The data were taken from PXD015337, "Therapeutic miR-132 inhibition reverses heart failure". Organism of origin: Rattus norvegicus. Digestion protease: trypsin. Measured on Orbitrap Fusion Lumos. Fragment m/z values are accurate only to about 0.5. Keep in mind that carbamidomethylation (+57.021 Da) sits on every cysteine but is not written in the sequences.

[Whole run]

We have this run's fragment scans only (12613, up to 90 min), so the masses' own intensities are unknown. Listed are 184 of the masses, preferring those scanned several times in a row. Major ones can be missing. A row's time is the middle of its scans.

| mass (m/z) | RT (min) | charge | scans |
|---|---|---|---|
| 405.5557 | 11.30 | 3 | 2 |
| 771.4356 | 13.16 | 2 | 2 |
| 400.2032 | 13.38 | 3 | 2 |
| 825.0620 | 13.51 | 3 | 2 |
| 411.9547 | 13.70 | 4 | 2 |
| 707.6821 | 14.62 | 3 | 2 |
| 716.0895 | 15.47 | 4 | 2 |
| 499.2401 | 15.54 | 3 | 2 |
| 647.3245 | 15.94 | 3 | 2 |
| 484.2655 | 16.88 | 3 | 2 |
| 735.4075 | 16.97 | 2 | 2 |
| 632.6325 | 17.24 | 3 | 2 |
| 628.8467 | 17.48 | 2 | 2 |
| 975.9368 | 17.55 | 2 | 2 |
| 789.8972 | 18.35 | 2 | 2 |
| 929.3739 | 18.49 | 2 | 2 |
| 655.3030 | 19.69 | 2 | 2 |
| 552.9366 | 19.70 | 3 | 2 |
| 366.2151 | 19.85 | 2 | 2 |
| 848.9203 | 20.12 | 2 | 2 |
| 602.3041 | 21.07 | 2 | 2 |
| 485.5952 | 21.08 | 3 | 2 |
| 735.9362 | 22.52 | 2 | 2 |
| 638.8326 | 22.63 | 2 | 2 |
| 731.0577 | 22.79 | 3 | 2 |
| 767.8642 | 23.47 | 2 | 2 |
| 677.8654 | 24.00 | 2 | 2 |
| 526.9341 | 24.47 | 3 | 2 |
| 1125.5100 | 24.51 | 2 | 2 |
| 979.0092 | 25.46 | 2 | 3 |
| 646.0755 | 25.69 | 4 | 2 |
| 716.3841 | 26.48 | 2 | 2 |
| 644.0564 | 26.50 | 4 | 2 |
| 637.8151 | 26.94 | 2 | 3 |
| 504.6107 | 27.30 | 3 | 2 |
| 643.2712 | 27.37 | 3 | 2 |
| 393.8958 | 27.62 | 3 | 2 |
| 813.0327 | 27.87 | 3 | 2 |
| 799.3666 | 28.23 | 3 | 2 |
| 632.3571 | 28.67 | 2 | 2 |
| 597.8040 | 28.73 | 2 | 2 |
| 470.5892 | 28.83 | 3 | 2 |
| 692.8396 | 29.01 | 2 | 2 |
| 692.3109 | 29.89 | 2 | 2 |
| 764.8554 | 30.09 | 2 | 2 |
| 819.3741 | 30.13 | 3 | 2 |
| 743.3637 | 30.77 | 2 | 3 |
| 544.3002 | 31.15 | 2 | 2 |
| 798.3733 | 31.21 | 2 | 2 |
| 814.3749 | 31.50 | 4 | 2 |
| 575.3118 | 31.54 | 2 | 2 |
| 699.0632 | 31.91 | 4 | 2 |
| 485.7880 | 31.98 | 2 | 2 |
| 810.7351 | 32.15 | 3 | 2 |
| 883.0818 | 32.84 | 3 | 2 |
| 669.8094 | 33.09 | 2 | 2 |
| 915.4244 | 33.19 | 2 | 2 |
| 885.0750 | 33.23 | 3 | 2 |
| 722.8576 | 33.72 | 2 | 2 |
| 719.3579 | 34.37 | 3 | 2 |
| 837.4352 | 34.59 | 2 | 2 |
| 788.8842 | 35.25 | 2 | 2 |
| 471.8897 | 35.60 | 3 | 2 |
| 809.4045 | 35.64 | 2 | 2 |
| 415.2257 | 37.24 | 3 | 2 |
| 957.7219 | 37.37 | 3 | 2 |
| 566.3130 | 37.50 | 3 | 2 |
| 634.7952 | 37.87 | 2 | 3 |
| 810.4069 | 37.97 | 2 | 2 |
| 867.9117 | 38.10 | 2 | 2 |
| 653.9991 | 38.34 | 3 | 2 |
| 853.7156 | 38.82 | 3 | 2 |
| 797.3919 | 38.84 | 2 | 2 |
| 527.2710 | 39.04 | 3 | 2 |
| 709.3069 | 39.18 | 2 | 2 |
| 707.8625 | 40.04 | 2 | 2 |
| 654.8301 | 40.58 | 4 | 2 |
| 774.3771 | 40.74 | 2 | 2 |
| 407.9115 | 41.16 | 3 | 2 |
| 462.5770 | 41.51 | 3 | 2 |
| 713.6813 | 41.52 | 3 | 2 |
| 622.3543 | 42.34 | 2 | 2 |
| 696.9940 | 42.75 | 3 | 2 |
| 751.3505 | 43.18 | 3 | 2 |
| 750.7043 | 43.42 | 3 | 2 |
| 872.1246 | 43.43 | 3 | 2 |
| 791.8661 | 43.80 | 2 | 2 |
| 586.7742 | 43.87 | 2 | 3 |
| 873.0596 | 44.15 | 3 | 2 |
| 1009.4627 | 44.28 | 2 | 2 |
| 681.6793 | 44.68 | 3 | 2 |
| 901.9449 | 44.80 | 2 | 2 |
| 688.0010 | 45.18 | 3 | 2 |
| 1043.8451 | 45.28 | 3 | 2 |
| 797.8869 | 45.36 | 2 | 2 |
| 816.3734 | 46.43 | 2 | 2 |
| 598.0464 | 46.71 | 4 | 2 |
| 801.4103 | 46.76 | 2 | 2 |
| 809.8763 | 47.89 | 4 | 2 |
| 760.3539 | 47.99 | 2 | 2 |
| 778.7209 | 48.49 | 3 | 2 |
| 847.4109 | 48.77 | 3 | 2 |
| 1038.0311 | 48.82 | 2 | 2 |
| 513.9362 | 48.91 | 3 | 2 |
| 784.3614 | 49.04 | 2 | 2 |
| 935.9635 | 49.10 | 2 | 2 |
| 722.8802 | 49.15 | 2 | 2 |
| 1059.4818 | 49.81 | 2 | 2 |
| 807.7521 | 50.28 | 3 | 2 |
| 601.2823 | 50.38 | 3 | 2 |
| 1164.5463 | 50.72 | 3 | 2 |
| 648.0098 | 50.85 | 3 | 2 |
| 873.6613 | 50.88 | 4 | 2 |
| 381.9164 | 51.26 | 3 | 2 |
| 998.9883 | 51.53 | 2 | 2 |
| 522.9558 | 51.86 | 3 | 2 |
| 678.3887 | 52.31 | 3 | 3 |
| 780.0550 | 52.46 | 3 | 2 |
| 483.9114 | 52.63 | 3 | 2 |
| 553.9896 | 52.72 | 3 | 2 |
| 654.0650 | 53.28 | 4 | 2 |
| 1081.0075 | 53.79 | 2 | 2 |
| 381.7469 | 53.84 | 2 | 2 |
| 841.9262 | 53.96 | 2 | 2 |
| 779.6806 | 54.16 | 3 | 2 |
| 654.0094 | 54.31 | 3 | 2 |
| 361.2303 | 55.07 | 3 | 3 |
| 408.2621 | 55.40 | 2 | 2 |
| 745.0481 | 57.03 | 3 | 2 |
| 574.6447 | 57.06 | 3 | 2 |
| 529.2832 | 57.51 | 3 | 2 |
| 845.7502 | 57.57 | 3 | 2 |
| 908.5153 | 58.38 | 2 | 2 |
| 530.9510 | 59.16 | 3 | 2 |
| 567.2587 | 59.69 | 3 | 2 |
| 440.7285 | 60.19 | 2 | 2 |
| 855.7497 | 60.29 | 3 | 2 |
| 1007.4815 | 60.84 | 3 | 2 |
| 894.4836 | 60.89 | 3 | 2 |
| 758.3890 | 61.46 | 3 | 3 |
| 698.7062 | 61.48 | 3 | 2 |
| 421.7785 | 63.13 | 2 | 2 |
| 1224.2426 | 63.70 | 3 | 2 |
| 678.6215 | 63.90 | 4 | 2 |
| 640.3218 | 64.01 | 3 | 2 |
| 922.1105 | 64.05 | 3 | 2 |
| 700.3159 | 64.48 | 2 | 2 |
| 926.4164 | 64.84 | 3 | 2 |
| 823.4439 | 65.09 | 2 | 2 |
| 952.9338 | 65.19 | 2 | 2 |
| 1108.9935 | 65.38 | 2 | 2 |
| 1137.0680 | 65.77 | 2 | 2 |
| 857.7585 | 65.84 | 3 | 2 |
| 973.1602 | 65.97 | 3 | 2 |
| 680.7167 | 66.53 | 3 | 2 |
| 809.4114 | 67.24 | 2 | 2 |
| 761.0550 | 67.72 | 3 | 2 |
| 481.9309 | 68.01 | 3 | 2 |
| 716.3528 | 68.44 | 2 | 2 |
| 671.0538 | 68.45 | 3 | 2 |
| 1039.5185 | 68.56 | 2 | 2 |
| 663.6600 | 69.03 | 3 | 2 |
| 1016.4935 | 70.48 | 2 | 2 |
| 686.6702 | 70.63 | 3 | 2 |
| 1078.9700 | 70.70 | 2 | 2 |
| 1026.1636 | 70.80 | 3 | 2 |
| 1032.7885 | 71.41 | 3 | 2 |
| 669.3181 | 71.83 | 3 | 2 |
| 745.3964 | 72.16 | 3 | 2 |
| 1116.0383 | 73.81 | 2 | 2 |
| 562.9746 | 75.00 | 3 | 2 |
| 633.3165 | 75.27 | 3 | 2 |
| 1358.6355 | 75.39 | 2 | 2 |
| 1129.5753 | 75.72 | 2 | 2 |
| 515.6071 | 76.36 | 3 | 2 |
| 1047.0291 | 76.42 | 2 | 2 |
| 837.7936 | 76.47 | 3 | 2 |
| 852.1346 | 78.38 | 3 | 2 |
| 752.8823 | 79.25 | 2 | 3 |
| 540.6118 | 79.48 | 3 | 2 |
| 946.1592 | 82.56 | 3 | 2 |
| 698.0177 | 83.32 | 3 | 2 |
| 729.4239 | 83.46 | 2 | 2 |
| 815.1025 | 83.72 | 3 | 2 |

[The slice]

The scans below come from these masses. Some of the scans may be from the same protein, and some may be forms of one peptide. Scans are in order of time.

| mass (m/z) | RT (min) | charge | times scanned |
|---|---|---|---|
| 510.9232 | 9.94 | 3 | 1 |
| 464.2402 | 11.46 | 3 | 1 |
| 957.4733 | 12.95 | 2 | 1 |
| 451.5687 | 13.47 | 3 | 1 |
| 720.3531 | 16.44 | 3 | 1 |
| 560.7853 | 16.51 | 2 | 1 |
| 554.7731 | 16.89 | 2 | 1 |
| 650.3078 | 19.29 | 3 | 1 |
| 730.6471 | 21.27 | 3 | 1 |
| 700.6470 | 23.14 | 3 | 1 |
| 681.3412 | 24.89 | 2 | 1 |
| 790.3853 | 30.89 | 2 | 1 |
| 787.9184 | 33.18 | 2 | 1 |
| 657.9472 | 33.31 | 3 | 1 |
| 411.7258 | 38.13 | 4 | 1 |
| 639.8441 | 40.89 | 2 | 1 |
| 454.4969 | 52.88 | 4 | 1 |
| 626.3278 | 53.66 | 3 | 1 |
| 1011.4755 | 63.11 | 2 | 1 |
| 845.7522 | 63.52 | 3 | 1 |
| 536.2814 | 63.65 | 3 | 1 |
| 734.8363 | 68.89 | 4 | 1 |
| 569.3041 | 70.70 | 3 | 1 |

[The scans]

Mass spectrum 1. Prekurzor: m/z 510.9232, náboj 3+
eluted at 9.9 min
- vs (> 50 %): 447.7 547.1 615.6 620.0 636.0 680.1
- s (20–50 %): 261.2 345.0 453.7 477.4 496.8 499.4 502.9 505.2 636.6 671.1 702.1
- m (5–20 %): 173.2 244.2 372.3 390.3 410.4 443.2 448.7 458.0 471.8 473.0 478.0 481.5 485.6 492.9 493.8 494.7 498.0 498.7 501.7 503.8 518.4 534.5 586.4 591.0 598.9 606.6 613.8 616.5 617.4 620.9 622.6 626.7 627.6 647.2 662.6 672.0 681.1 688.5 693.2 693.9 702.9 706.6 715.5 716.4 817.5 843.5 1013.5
Labelled peaks: y2 +NK (261.2); y3 +E (390.3); y4 +K (518.4); y6 +AV (688.5); y6++ (345.0); y7 +E (817.5); y9++ +FQ (547.1); y10++ +H (615.6); y11++ +E (680.1); y11+++ (453.7); y12++ +A (715.5); y12+++ (477.4); b2 +TA (173.2); b5 +EHF (586.4); b7 +QE (843.5); b8++ +A (458.0); b9 +V (1013.5); b11++ +KE (636.0); b12++ +N (693.2); y2-NH3 (244.2); y3-H2O (372.3); parent-H2O+++ (505.2)
ID: TAEHFQEAVKENK 0.99
From: 45 kDa calcium-binding protein (Sdf4, Q91ZS3)

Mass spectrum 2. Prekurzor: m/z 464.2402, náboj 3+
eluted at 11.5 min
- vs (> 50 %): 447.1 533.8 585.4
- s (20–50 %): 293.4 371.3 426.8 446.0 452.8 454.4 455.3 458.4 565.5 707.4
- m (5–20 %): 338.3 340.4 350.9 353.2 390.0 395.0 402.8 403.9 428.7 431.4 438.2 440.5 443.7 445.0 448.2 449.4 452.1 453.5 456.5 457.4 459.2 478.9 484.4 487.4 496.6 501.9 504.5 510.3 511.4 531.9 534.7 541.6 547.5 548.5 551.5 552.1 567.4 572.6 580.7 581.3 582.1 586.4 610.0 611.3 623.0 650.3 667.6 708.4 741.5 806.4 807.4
Labelled peaks: y4 (484.4); y5 +T (585.4); y5++ (293.4); y7 +GV (741.5); y8++ +Y (452.8); b5 (650.3); b6 +G (707.4); b7 +V (806.4); b7++ (403.9); b8++ +T (454.4); b11++ +LSH (623.0); y5-H2O (567.4); y3 or y7++ (371.3); b4 or y9-H2O++ (487.4); parent-H2O+++ (458.4); y5 M+1 (586.4); b6 M+1 (708.4); b7 M+1 (807.4)
ID: NRESYGVTLSHK 0.99
From: OCIA domain-containing protein 1 (Ociad1, Q5XIG4)

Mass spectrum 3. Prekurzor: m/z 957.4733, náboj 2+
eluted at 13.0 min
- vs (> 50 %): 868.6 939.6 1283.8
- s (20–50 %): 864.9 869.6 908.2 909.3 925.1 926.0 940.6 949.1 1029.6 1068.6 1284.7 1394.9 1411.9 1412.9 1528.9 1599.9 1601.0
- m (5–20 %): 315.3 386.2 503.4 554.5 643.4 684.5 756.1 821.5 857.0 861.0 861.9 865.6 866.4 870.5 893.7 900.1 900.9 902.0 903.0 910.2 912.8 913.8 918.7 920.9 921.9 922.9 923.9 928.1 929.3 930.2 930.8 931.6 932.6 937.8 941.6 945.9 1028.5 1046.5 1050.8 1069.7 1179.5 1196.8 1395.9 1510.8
Labelled peaks: y3 +PAK (315.3); y6 +QEA (643.4); y8 +PK (868.6); y9 +A (939.6); y10 +E (1068.6); y11 +Q (1196.8); y12 +S (1283.8); y13 +Q (1411.9); y14 +V (1510.8); y15++ +M (821.5); y16++ +S (864.9); b5 (503.4); b10 (1046.5); b14 (1528.9); b15 +A (1599.9); b10-H2O (1028.5); b10-NH3 (1029.6); y4 or b4-H2O (386.2); y14++ or b14-H2O++ (756.1); y8 M+1 (869.6); y9 M+1 (940.6); y10 M+1 (1069.7); y12 M+1 (1284.7); y13 M+1 (1412.9); b15 M+1 (1601.0)
ID: NASMVQSQEAPKQEAPAK 0.99
From: Ribosome-binding protein 1 (Rrbp1, F1M853)

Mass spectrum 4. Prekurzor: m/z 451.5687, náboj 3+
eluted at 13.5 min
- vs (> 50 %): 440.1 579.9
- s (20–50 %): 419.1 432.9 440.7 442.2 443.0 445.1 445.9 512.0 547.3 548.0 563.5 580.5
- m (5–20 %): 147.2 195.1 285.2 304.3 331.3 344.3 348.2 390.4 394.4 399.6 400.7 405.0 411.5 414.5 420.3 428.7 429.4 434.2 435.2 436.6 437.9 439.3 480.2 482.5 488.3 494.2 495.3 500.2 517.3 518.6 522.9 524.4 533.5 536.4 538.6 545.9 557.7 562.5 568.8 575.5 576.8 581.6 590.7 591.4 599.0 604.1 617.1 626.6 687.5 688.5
Labelled peaks: y1 +K (147.2); y5 (517.3); y9++ (522.9); y10++ +N (579.9); b2 +GH (195.1); b9++ (512.0); b10++ +A (547.3); y5-NH3 (500.2)
ID: GHNEREIADAIK 0.99
From: 45 kDa calcium-binding protein (Sdf4, Q91ZS3)

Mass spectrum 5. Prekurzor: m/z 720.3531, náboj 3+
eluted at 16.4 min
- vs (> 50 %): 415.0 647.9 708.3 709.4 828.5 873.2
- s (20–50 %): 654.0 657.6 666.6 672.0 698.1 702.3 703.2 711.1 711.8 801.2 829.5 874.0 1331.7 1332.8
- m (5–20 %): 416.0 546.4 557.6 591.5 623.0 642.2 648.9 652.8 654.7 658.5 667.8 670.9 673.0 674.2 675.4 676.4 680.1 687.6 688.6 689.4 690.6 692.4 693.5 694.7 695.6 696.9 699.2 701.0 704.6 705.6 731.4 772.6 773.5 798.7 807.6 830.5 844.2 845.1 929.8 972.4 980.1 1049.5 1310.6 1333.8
Labelled peaks: y6 (546.4); y9 +GGA (731.4); y10 +P (828.5); y10++ (415.0); y12 +GS (972.4); y18++ (772.6); y19++ +G (801.2); y21++ +GS (873.2); y22++ +L (929.8); y23++ +T (980.1); y23+++ (654.0); b14++ (623.0); b15 +S (1331.7); b15++ (666.6); b19++ (807.6); b15-H2O++ (657.6); y10 M+1 (829.5); b15 M+1 (1332.8)
ID: LSTLGSGGERGGDGSPGGAGATAAR 0.99
From: Membrane-associated progesterone receptor component 2 (Pgrmc2, Q5XIU9)

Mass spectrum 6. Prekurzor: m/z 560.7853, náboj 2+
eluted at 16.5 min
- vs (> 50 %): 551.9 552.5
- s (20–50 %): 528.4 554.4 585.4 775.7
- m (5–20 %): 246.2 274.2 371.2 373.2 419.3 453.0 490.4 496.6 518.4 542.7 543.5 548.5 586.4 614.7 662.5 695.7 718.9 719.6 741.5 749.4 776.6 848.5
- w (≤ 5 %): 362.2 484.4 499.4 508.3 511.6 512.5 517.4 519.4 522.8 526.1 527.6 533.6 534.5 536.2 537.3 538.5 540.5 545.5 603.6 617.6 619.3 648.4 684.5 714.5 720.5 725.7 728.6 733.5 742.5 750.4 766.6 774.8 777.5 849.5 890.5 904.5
Relative to scan 2, this peptide measures about 270.14 Da lighter. Shared peaks include that scan's y4, y5, y7 and y8++. Moved by the same mass: scan 2's b7 to 536.2 (b5 here).
Labelled peaks: y3 +SHK (371.2); y4 +L (484.4); y5 +T (585.4); y6 +V (684.5); y7 +G (741.5); y8 +Y (904.5); y8++ (453.0); b5 (536.2); b3-H2O (362.2); b4-H2O (419.3); b6-H2O (619.3); parent-H2O++ (551.9); y5 M+1 (586.4); y7 M+1 (742.5)
ID: ESYGVTLSHK 0.99
From: OCIA domain-containing protein 1 (Ociad1, Q5XIG4)

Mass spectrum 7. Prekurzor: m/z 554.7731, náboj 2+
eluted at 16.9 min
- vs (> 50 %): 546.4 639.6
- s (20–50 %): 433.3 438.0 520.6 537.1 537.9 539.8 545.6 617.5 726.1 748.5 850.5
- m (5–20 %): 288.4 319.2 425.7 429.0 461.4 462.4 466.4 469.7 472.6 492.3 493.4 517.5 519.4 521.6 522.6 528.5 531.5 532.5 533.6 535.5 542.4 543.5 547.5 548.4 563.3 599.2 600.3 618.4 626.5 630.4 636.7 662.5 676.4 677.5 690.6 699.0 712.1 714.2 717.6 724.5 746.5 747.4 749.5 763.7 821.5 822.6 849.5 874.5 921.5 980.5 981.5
Labelled peaks: y3 +SGR (319.2); y4 +N (433.3); y5 +I (546.4); y6 +A (617.5); y7 +E (746.5); y8 +Q (874.5); y8++ (438.0); b4 (492.3); b5 +A (563.3); b6 +I (676.4); y5-H2O (528.5); a8 (849.5); parent-H2O++ (545.6); y5 M+1 (547.5); y6 M+1 (618.4); y7 M+1 (747.4)
ID: FSQEAINSGR 0.99
From: Chondroitin sulfate proteoglycan 4 (Cspg4, Q00657)

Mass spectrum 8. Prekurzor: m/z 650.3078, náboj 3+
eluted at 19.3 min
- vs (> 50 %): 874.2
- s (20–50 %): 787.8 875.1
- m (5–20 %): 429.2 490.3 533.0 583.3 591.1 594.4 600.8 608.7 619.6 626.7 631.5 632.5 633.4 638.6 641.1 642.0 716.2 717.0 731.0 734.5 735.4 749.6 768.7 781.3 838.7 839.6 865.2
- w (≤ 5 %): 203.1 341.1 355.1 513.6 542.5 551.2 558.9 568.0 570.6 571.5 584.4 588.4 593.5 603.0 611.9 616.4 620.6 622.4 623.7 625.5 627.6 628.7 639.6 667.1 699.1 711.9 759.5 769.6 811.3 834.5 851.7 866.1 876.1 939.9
Labelled peaks: y6 (734.5); y13++ (781.3); y14++ +D (838.7); y15++ +A (874.2); y15+++ (583.3); y16+++ +M (626.7); b2 +AM (203.1); b11++ (608.7); y6 M+1 (735.4)
ID: AMADEVNEKQVYDAHTK 0.99
From: Caveolin-1 (Cav1, P41350)

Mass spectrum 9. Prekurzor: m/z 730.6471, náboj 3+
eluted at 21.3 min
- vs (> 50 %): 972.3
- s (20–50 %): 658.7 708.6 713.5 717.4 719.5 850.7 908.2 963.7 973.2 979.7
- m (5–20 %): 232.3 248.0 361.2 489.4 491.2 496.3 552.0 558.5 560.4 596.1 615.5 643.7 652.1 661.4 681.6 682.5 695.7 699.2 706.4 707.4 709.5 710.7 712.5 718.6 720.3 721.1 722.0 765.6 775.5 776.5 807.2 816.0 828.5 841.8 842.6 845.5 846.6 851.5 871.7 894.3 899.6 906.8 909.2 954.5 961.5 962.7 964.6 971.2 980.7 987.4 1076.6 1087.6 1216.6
Labelled peaks: y2 +WR (361.2); y3 +Q (489.4); y4 +A (560.4); y5 +T (661.4); y6 +N (775.5); y8 +GE (961.5); y9 +D (1076.6); y11++ +PE (652.1); y15++ (850.7); y16++ +D (908.2); y17++ +Q (972.3); b2 +SC (248.0); b4 +QD (491.2); b11++ (615.5); b13++ +GE (708.6); b14++ +N (765.6); b15++ +T (816.0); a6 (706.4); y14++ or b15-H2O++ (807.2); y6 M+1 (776.5)
ID: SCQDSRPGPEDGENTAQWR 0.99
From: Presenilin-2 (Psen2, O88777)

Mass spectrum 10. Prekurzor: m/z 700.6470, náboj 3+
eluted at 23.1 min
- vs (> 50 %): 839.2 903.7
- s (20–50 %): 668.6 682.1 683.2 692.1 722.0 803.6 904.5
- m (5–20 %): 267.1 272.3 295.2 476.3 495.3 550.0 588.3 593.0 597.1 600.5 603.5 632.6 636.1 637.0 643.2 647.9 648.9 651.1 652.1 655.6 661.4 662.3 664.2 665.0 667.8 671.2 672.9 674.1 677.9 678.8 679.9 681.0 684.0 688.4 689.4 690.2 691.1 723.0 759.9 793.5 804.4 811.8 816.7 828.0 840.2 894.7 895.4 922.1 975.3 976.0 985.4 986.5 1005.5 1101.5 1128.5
Labelled peaks: y9++ (550.0); y11++ +ET (665.0); y12++ +N (722.0); y13++ +Y (803.6); y14++ +A (839.2); y15++ +E (903.7); b2 +FF (295.2); b4 +EA (495.3); b11++ (636.1); b12-H2O++ (677.9); a2 (267.1); y10++ or y4 (600.5)
ID: FFEAYNETPDGTQCHRK 0.90
From: NADH dehydrogenase [ubiquinone] 1 alpha subcomplex subunit 11 (Ndufa11, Q80W89)

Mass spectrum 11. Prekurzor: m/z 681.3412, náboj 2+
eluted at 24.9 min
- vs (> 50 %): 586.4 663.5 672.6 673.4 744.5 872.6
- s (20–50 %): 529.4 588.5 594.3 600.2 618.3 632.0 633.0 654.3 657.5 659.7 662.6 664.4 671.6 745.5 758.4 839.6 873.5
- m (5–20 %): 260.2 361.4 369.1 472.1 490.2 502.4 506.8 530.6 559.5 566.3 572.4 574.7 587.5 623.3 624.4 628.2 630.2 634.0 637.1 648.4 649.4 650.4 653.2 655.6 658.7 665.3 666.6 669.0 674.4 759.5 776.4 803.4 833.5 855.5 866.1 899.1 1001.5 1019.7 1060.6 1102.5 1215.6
Labelled peaks: y2 +LK (260.2); y3 +T (361.4); y5 +PA (529.4); y6 +G (586.4); y7 +S (673.4); y8 +A (744.5); y9 +Q (872.6); y10++ +M (502.4); y11 +G (1060.6); y12++ +D (588.5); y13++ +S (632.0); b5 (490.2); b6 +Q (618.3); b8 +AS (776.4); b9 +G (833.5); b11 +PA (1001.5); b12 +T (1102.5); b13 +L (1215.6); y9-NH3 (855.5); b6-H2O (600.2); b8-H2O (758.4); parent-H2O++ (672.6); y6 M+1 (587.5); y7 M+1 (674.4); y8 M+1 (745.5); b8-H2O M+1 (759.5); y9 M+1 (873.5)
ID: VSDGMQASGPATLK 0.99
From: Chondroitin sulfate proteoglycan 4 (Cspg4, Q00657)

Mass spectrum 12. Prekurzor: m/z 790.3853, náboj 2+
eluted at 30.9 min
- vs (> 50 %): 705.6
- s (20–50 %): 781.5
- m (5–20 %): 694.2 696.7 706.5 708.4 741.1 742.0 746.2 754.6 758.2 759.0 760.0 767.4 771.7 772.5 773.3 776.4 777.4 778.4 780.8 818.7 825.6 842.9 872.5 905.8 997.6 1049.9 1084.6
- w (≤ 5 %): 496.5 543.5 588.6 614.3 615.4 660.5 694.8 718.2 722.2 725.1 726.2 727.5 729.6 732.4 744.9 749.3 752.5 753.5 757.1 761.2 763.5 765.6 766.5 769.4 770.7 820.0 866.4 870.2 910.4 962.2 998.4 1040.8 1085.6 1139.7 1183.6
Labelled peaks: y7 (708.4); y9 +DS (910.4); y10 +S (997.6); y11 +S (1084.6); y12 +V (1183.6); y14++ +PE (705.6); b5 (496.5); b9 (872.5); b12 +PGL (1139.7); y8-H2O (777.4); b8-H2O (767.4); parent-H2O++ (781.5); y11 M+1 (1085.6)
ID: VAPEVSSDSPGLHPTS 0.99
From: Mitochondrial tRNA-specific 2-thiouridylase 1 (Trmu, B1WC37)

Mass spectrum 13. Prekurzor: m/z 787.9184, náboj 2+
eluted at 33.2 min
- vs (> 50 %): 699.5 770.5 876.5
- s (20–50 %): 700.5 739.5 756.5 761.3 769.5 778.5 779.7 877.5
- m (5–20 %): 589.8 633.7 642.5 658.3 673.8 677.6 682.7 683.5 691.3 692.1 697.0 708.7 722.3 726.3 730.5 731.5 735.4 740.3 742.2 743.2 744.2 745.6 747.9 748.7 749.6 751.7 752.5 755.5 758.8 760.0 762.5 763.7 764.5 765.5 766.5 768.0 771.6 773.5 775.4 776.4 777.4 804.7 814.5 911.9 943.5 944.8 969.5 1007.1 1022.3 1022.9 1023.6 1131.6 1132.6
Labelled peaks: y6 (699.5); y7 +D (814.5); y8 +E (943.5); b7 (761.3); b8 +D (876.5); parent-H2O++ (778.5); y6 M+1 (700.5); b7 M+1 (762.5); b8 M+1 (877.5)
ID: FLSAGREDPTQVVR 0.90
From: Collagen alpha-1(VI) chain (Col6a1, D3ZUL3)

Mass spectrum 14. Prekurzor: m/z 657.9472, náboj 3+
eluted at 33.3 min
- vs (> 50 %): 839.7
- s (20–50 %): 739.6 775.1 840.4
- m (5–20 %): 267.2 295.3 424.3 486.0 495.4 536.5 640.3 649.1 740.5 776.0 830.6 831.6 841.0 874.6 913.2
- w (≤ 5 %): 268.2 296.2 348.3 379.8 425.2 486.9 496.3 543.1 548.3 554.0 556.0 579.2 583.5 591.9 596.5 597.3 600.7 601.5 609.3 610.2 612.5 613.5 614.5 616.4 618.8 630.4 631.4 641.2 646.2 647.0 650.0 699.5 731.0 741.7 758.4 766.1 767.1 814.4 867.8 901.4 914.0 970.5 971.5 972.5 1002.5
Relative to scan 10, the neutral mass is about 128.10 Da lighter. Shared peaks include that scan's b2 and b4. Moved by the same mass, divided by the ion's charge: scan 10's y9++ to 486.0 (y8++ here), y11++ to 600.7 (y10++ here), y13++ to 739.6 (y12++ here), y14++ to 775.1 (y13++ here), y15++ to 839.7 (y14++ here).
Labelled peaks: y6 (758.4); y6++ (379.8); y8 +PD (970.5); y8++ (486.0); y9++ +T (536.5); y10++ +E (600.7); y12++ +YN (739.6); y13++ +A (775.1); y14++ +E (839.7); y15++ +F (913.2); b2 +FF (295.3); b3 +E (424.3); b4 +A (495.4); y10-H2O++ (591.9); y14-H2O++ (830.6); b5-H2O (640.3); a2 (267.2); b3 M+1 (425.2); b4 M+1 (496.3); y8 M+1 (971.5)
ID: FFEAYNETPDGTQCHR 0.99
From: NADH dehydrogenase [ubiquinone] 1 alpha subcomplex subunit 11 (Ndufa11, Q80W89)

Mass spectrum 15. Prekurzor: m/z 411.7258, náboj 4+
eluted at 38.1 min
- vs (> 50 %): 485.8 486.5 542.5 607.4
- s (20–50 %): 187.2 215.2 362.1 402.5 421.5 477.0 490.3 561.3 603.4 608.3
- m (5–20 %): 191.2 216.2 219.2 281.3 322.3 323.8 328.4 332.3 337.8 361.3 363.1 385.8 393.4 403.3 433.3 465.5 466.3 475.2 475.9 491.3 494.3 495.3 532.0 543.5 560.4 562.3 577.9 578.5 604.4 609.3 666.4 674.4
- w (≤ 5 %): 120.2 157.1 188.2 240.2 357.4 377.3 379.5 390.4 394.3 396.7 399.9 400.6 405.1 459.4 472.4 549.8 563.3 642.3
Labelled peaks: y3 +PLK (357.4); y7++ (421.5); y8++ +E (485.8); y9++ +L (542.5); y9+++ (362.1); y10++ +A (577.9); y10+++ (385.8); b3 +KTM (361.3); b4 +E (490.3); b5 +A (561.3); b6 +L (674.4); b6++ (337.8); b7++ +E (402.5); b8++ +F (475.9); y8-H2O++ (477.0); b5++ or y7+++ (281.3); b4 M+1 (491.3); b5 M+1 (562.3)
ID: KTMEALEFHTVPLK 0.99
From: Galectin-3-binding protein (Lgals3bp, O70513)

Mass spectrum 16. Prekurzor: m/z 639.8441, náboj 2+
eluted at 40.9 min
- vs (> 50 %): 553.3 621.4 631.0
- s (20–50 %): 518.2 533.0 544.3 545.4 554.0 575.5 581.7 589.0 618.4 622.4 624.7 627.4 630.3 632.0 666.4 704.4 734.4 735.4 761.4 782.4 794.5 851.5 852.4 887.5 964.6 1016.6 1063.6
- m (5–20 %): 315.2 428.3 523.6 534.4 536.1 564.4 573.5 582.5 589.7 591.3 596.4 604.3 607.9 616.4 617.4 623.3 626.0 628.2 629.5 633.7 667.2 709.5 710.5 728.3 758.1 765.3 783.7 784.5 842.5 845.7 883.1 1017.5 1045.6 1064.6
Labelled peaks: y5 (518.2); y6 +V (617.4); y7 +S (704.4); y8 +F (851.5); y9 +L (964.6); y10 +V (1063.6); b3 +SQV (315.2); b4 +L (428.3); b5 +F (575.5); b7 +SV (761.4); b10-NH3 (1016.6); parent-H2O++ (631.0); y8 M+1 (852.4); b10-NH3 M+1 (1017.5)
ID: SQVLFSVSQGAR 0.99
From: Chondroitin sulfate proteoglycan 4 (Cspg4, Q00657)

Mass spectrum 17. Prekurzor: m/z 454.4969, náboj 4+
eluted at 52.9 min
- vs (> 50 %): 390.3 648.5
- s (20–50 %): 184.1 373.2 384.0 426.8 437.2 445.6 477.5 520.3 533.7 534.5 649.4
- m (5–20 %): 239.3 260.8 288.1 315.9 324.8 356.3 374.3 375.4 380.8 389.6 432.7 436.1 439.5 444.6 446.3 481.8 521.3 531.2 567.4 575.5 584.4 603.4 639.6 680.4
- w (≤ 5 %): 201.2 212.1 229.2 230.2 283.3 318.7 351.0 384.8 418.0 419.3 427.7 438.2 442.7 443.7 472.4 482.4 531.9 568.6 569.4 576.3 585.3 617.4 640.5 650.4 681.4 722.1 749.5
Labelled peaks: y3 +PTR (373.2); y4 +F (520.3); y4++ (260.8); y5++ +Q (324.8); y6 +T (749.5); y6++ (375.4); b8++ (477.5); b9++ +I (533.7); b10++ +T (584.4); b10+++ (390.3); b11+++ +Q (432.7); b12+++ +F (481.8); b10-H2O++ (575.5); y5 or b11++ (648.5); y3 M+1 (374.3); y4 M+1 (521.3)
ID: GRHDVLFQITQFPTR 0.99
From: Chondroitin sulfate proteoglycan 4 (Cspg4, Q00657)

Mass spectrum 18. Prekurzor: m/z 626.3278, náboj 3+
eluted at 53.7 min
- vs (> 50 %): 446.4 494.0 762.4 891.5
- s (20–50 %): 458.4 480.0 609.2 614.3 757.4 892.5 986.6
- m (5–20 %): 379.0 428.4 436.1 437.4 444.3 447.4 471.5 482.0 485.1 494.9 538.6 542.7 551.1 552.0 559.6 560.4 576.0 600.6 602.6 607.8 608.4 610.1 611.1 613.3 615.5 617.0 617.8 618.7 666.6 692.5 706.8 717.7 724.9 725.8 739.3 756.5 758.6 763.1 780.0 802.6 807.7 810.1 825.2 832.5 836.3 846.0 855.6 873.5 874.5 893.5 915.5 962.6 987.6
Labelled peaks: y8 (915.5); y8++ (458.4); y9 +A (986.6); y9++ (494.0); y15++ (825.2); b8 (891.5); b8++ (446.4); b9 +A (962.6); b9++ (482.0); b8-H2O++ (437.4); b8 M+1 (892.5); y9 M+1 (987.6)
ID: IDQYQGADAVGLEEKIK 0.90
From: Thioredoxin-like protein 1 (Txnl1, Q920J4)

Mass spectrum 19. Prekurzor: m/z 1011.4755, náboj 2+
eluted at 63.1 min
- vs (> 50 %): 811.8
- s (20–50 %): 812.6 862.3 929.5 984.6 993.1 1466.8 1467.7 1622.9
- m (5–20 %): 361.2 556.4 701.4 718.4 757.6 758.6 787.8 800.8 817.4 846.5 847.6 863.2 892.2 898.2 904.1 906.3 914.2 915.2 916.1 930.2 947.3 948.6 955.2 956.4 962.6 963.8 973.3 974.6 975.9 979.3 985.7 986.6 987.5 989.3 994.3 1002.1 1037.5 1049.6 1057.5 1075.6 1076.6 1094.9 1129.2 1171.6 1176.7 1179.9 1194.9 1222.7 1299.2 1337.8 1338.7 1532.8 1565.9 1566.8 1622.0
Labelled peaks: y3 +EGR (361.2); y6 +DLE (718.4); y7 +Q (846.5); y8 +Q (974.6); y9 +T (1075.6); y10 +F (1222.7); y11 +D (1337.8); y12 +E (1466.8); y13 +V (1565.9); y15++ +QL (904.1); b5 (556.4); b10 (1176.7); b13 +QDL (1532.8); y6-NH3 (701.4); y8-H2O (956.4); y9-H2O (1057.5); b8-H2O (929.5); y7 M+1 (847.6); y9 M+1 (1076.6); y11 M+1 (1338.7); y12 M+1 (1467.7); y13 M+1 (1566.8)
ID: TNQLVEDFTQQDLEEGR 0.99
From: Chondroitin sulfate proteoglycan 4 (Cspg4, Q00657)

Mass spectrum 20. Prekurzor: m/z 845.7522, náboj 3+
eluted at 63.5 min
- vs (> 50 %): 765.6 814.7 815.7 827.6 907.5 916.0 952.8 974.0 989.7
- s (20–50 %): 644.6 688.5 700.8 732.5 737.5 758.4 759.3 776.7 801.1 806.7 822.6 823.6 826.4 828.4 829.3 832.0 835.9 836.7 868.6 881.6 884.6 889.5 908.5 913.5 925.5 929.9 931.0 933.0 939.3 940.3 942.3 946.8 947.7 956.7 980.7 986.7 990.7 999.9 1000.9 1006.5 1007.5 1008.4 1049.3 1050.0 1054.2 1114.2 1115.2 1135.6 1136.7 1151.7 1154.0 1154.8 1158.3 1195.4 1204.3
Labelled peaks: y8 (907.5); y9 +V (1006.5); y10 +E (1135.6); y16++ (929.9); y20++ (1204.3); b7 (913.5); b10++ +MDQ (644.6); b11++ +L (700.8); b12++ +E (765.6); b17++ (1008.4); b19++ +TL (1115.2); b20++ or y20-H2O++ (1195.4); y8 M+1 (908.5); y9 M+1 (1007.5); y10 M+1 (1136.7)
ID: KAYWQVHMDQLEVGSELTLCK 0.99
From: Cathepsin D (Ctsd, P24268)

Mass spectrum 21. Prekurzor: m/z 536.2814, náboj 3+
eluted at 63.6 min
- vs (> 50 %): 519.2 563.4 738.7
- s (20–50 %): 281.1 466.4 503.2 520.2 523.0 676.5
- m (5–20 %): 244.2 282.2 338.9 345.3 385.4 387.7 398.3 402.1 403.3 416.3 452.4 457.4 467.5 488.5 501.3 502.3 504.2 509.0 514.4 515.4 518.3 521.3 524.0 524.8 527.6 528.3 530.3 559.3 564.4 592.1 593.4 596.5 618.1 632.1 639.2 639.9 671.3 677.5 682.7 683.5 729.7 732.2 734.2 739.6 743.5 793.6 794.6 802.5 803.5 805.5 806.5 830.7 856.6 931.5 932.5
Labelled peaks: y2 +PK (244.2); y3 +T (345.3); y4 +A (416.3); y5 +F (563.4); y6 +L (676.5); y6++ (338.9); y7 +E (805.5); y13++ (738.7); b5 (559.3); b7 +GW (802.5); b7++ (402.1); b8 +E (931.5); b8++ (466.4); b9++ +L (523.0); b10++ +F (596.5); b11++ +A (632.1); b12++ +T (682.7); y4-H2O (398.3); b8-H2O++ (457.4); parent-H2O+++ (530.3); y5 M+1 (564.4); y6 M+1 (677.5); y7 M+1 (806.5); b8 M+1 (932.5)
ID: MGKLEGWELFATPK 0.99
From: NADH dehydrogenase [ubiquinone] 1 alpha subcomplex subunit 11 (Ndufa11, Q80W89)

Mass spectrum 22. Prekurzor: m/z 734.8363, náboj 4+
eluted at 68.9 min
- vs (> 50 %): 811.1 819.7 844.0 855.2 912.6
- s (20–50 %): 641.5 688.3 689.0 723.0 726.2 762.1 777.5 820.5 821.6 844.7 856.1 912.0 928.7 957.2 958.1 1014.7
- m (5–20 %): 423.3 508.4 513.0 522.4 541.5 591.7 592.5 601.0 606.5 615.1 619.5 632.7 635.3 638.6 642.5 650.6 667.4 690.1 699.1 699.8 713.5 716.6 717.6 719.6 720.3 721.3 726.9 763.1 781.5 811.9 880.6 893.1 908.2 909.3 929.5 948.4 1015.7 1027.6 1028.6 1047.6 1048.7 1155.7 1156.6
Labelled peaks: y12++ (688.3); y13++ +F (762.1); y14++ +D (819.7); y15++ +A (855.2); y16++ +F (928.7); y17++ +G (957.2); y18++ +D (1014.7); b7 (909.3); b8++ +D (513.0); b9++ +G (541.5); y6 or b5 (667.4); b13++ or b6 (781.5)
ID: RDFTFNQDGFADFPDMVHELHQGGR 0.90
From: Lysosomal alpha-glucosidase (Gaa, Q6P7A9)

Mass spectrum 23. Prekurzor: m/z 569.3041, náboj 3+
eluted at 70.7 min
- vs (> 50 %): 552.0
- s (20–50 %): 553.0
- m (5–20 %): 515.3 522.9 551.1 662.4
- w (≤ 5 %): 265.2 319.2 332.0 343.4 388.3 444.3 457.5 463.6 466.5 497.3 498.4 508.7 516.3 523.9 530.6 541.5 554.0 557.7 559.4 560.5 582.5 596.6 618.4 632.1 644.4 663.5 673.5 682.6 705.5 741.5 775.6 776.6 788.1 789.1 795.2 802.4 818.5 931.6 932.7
Against scan 21, the neutral mass is about 99.07 Da heavier. Shared peaks include that scan's b8++, b9++, b10++, b11++ and b12++. Shifted by that mass: scan 21's y2 to 343.4 (y3 here), y3 to 444.3 (y4 here), y4 to 515.3 (y5 here), y5 to 662.4 (y6 here), y6 to 775.6 (y7 here).
Labelled peaks: y3 +PKV (343.4); y4 +T (444.3); y5 +A (515.3); y6 +F (662.4); y7 +L (775.6); y7++ (388.3); b8++ (466.5); b9++ +L (522.9); b10++ +F (596.6); b11++ +A (632.1); b12++ +T (682.6); b14++ +PK (795.2); y5-H2O (497.3); y5 M+1 (516.3); y6 M+1 (663.5); y7 M+1 (776.6)
ID: MGKLEGWELFATPKV 0.99
From: NADH dehydrogenase [ubiquinone] 1 alpha subcomplex subunit 11 (Ndufa11, Q80W89)

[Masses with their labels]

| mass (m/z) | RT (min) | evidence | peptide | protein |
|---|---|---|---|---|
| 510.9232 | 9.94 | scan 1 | TAEHFQEAVKENK | Sdf4 |
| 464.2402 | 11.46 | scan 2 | NRESYGVTLSHK | Ociad1 |
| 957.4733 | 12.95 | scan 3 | NASMVQSQEAPKQEAPAK | Rrbp1 |
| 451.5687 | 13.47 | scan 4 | GHNEREIADAIK | Sdf4 |
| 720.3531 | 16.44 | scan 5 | LSTLGSGGERGGDGSPGGAGATAAR | Pgrmc2 |
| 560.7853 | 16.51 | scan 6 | ESYGVTLSHK | Ociad1 |
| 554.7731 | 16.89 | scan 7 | FSQEAINSGR | Cspg4 |
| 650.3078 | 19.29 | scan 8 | AMADEVNEKQVYDAHTK | Cav1 |
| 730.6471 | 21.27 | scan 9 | SCQDSRPGPEDGENTAQWR | Psen2 |
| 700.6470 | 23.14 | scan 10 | FFEAYNETPDGTQCHRK | Ndufa11 |
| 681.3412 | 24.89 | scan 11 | VSDGMQASGPATLK | Cspg4 |
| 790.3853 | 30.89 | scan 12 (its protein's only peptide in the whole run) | VAPEVSSDSPGLHPTS | Trmu (rests on one peptide) |
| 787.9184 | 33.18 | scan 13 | FLSAGREDPTQVVR | Col6a1 |
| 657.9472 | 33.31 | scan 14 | FFEAYNETPDGTQCHR | Ndufa11 |
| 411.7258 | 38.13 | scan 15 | KTMEALEFHTVPLK | Lgals3bp |
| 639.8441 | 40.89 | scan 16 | SQVLFSVSQGAR | Cspg4 |
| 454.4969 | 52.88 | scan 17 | GRHDVLFQITQFPTR | Cspg4 |
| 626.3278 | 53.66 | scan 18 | IDQYQGADAVGLEEKIK | Txnl1 |
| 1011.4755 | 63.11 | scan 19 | TNQLVEDFTQQDLEEGR | Cspg4 |
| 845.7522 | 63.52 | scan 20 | KAYWQVHMDQLEVGSELTLCK | Ctsd |
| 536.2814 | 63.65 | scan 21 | MGKLEGWELFATPK | Ndufa11 |
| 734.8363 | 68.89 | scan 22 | RDFTFNQDGFADFPDMVHELHQGGR | Gaa |
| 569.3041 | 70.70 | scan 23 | MGKLEGWELFATPKV | Ndufa11 |

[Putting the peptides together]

- Scans 1 and 4: 2 peptides of 45 kDa calcium-binding protein (Sdf4, Q91ZS3). These scans cover residues 130-142 and 170-181 of its 361 residues.
- Scans 2 and 6: 2 peptides of OCIA domain-containing protein 1 (Ociad1, Q5XIG4). These scans cover residues 208-219 of its 247 residues.
- Scans 7, 11, 16, 17 and 19: 5 peptides of Chondroitin sulfate proteoglycan 4 (Cspg4, Q00657). These scans cover residues 467-478, 643-656, 1312-1321, 1747-1761 and 2110-2126 of its 2326 residues.
- Scans 10, 14, 21 and 23: 4 peptides of NADH dehydrogenase [ubiquinone] 1 alpha subcomplex subunit 11 (Ndufa11, Q80W89). These scans cover residues 5-21 and 127-141 of its 141 residues.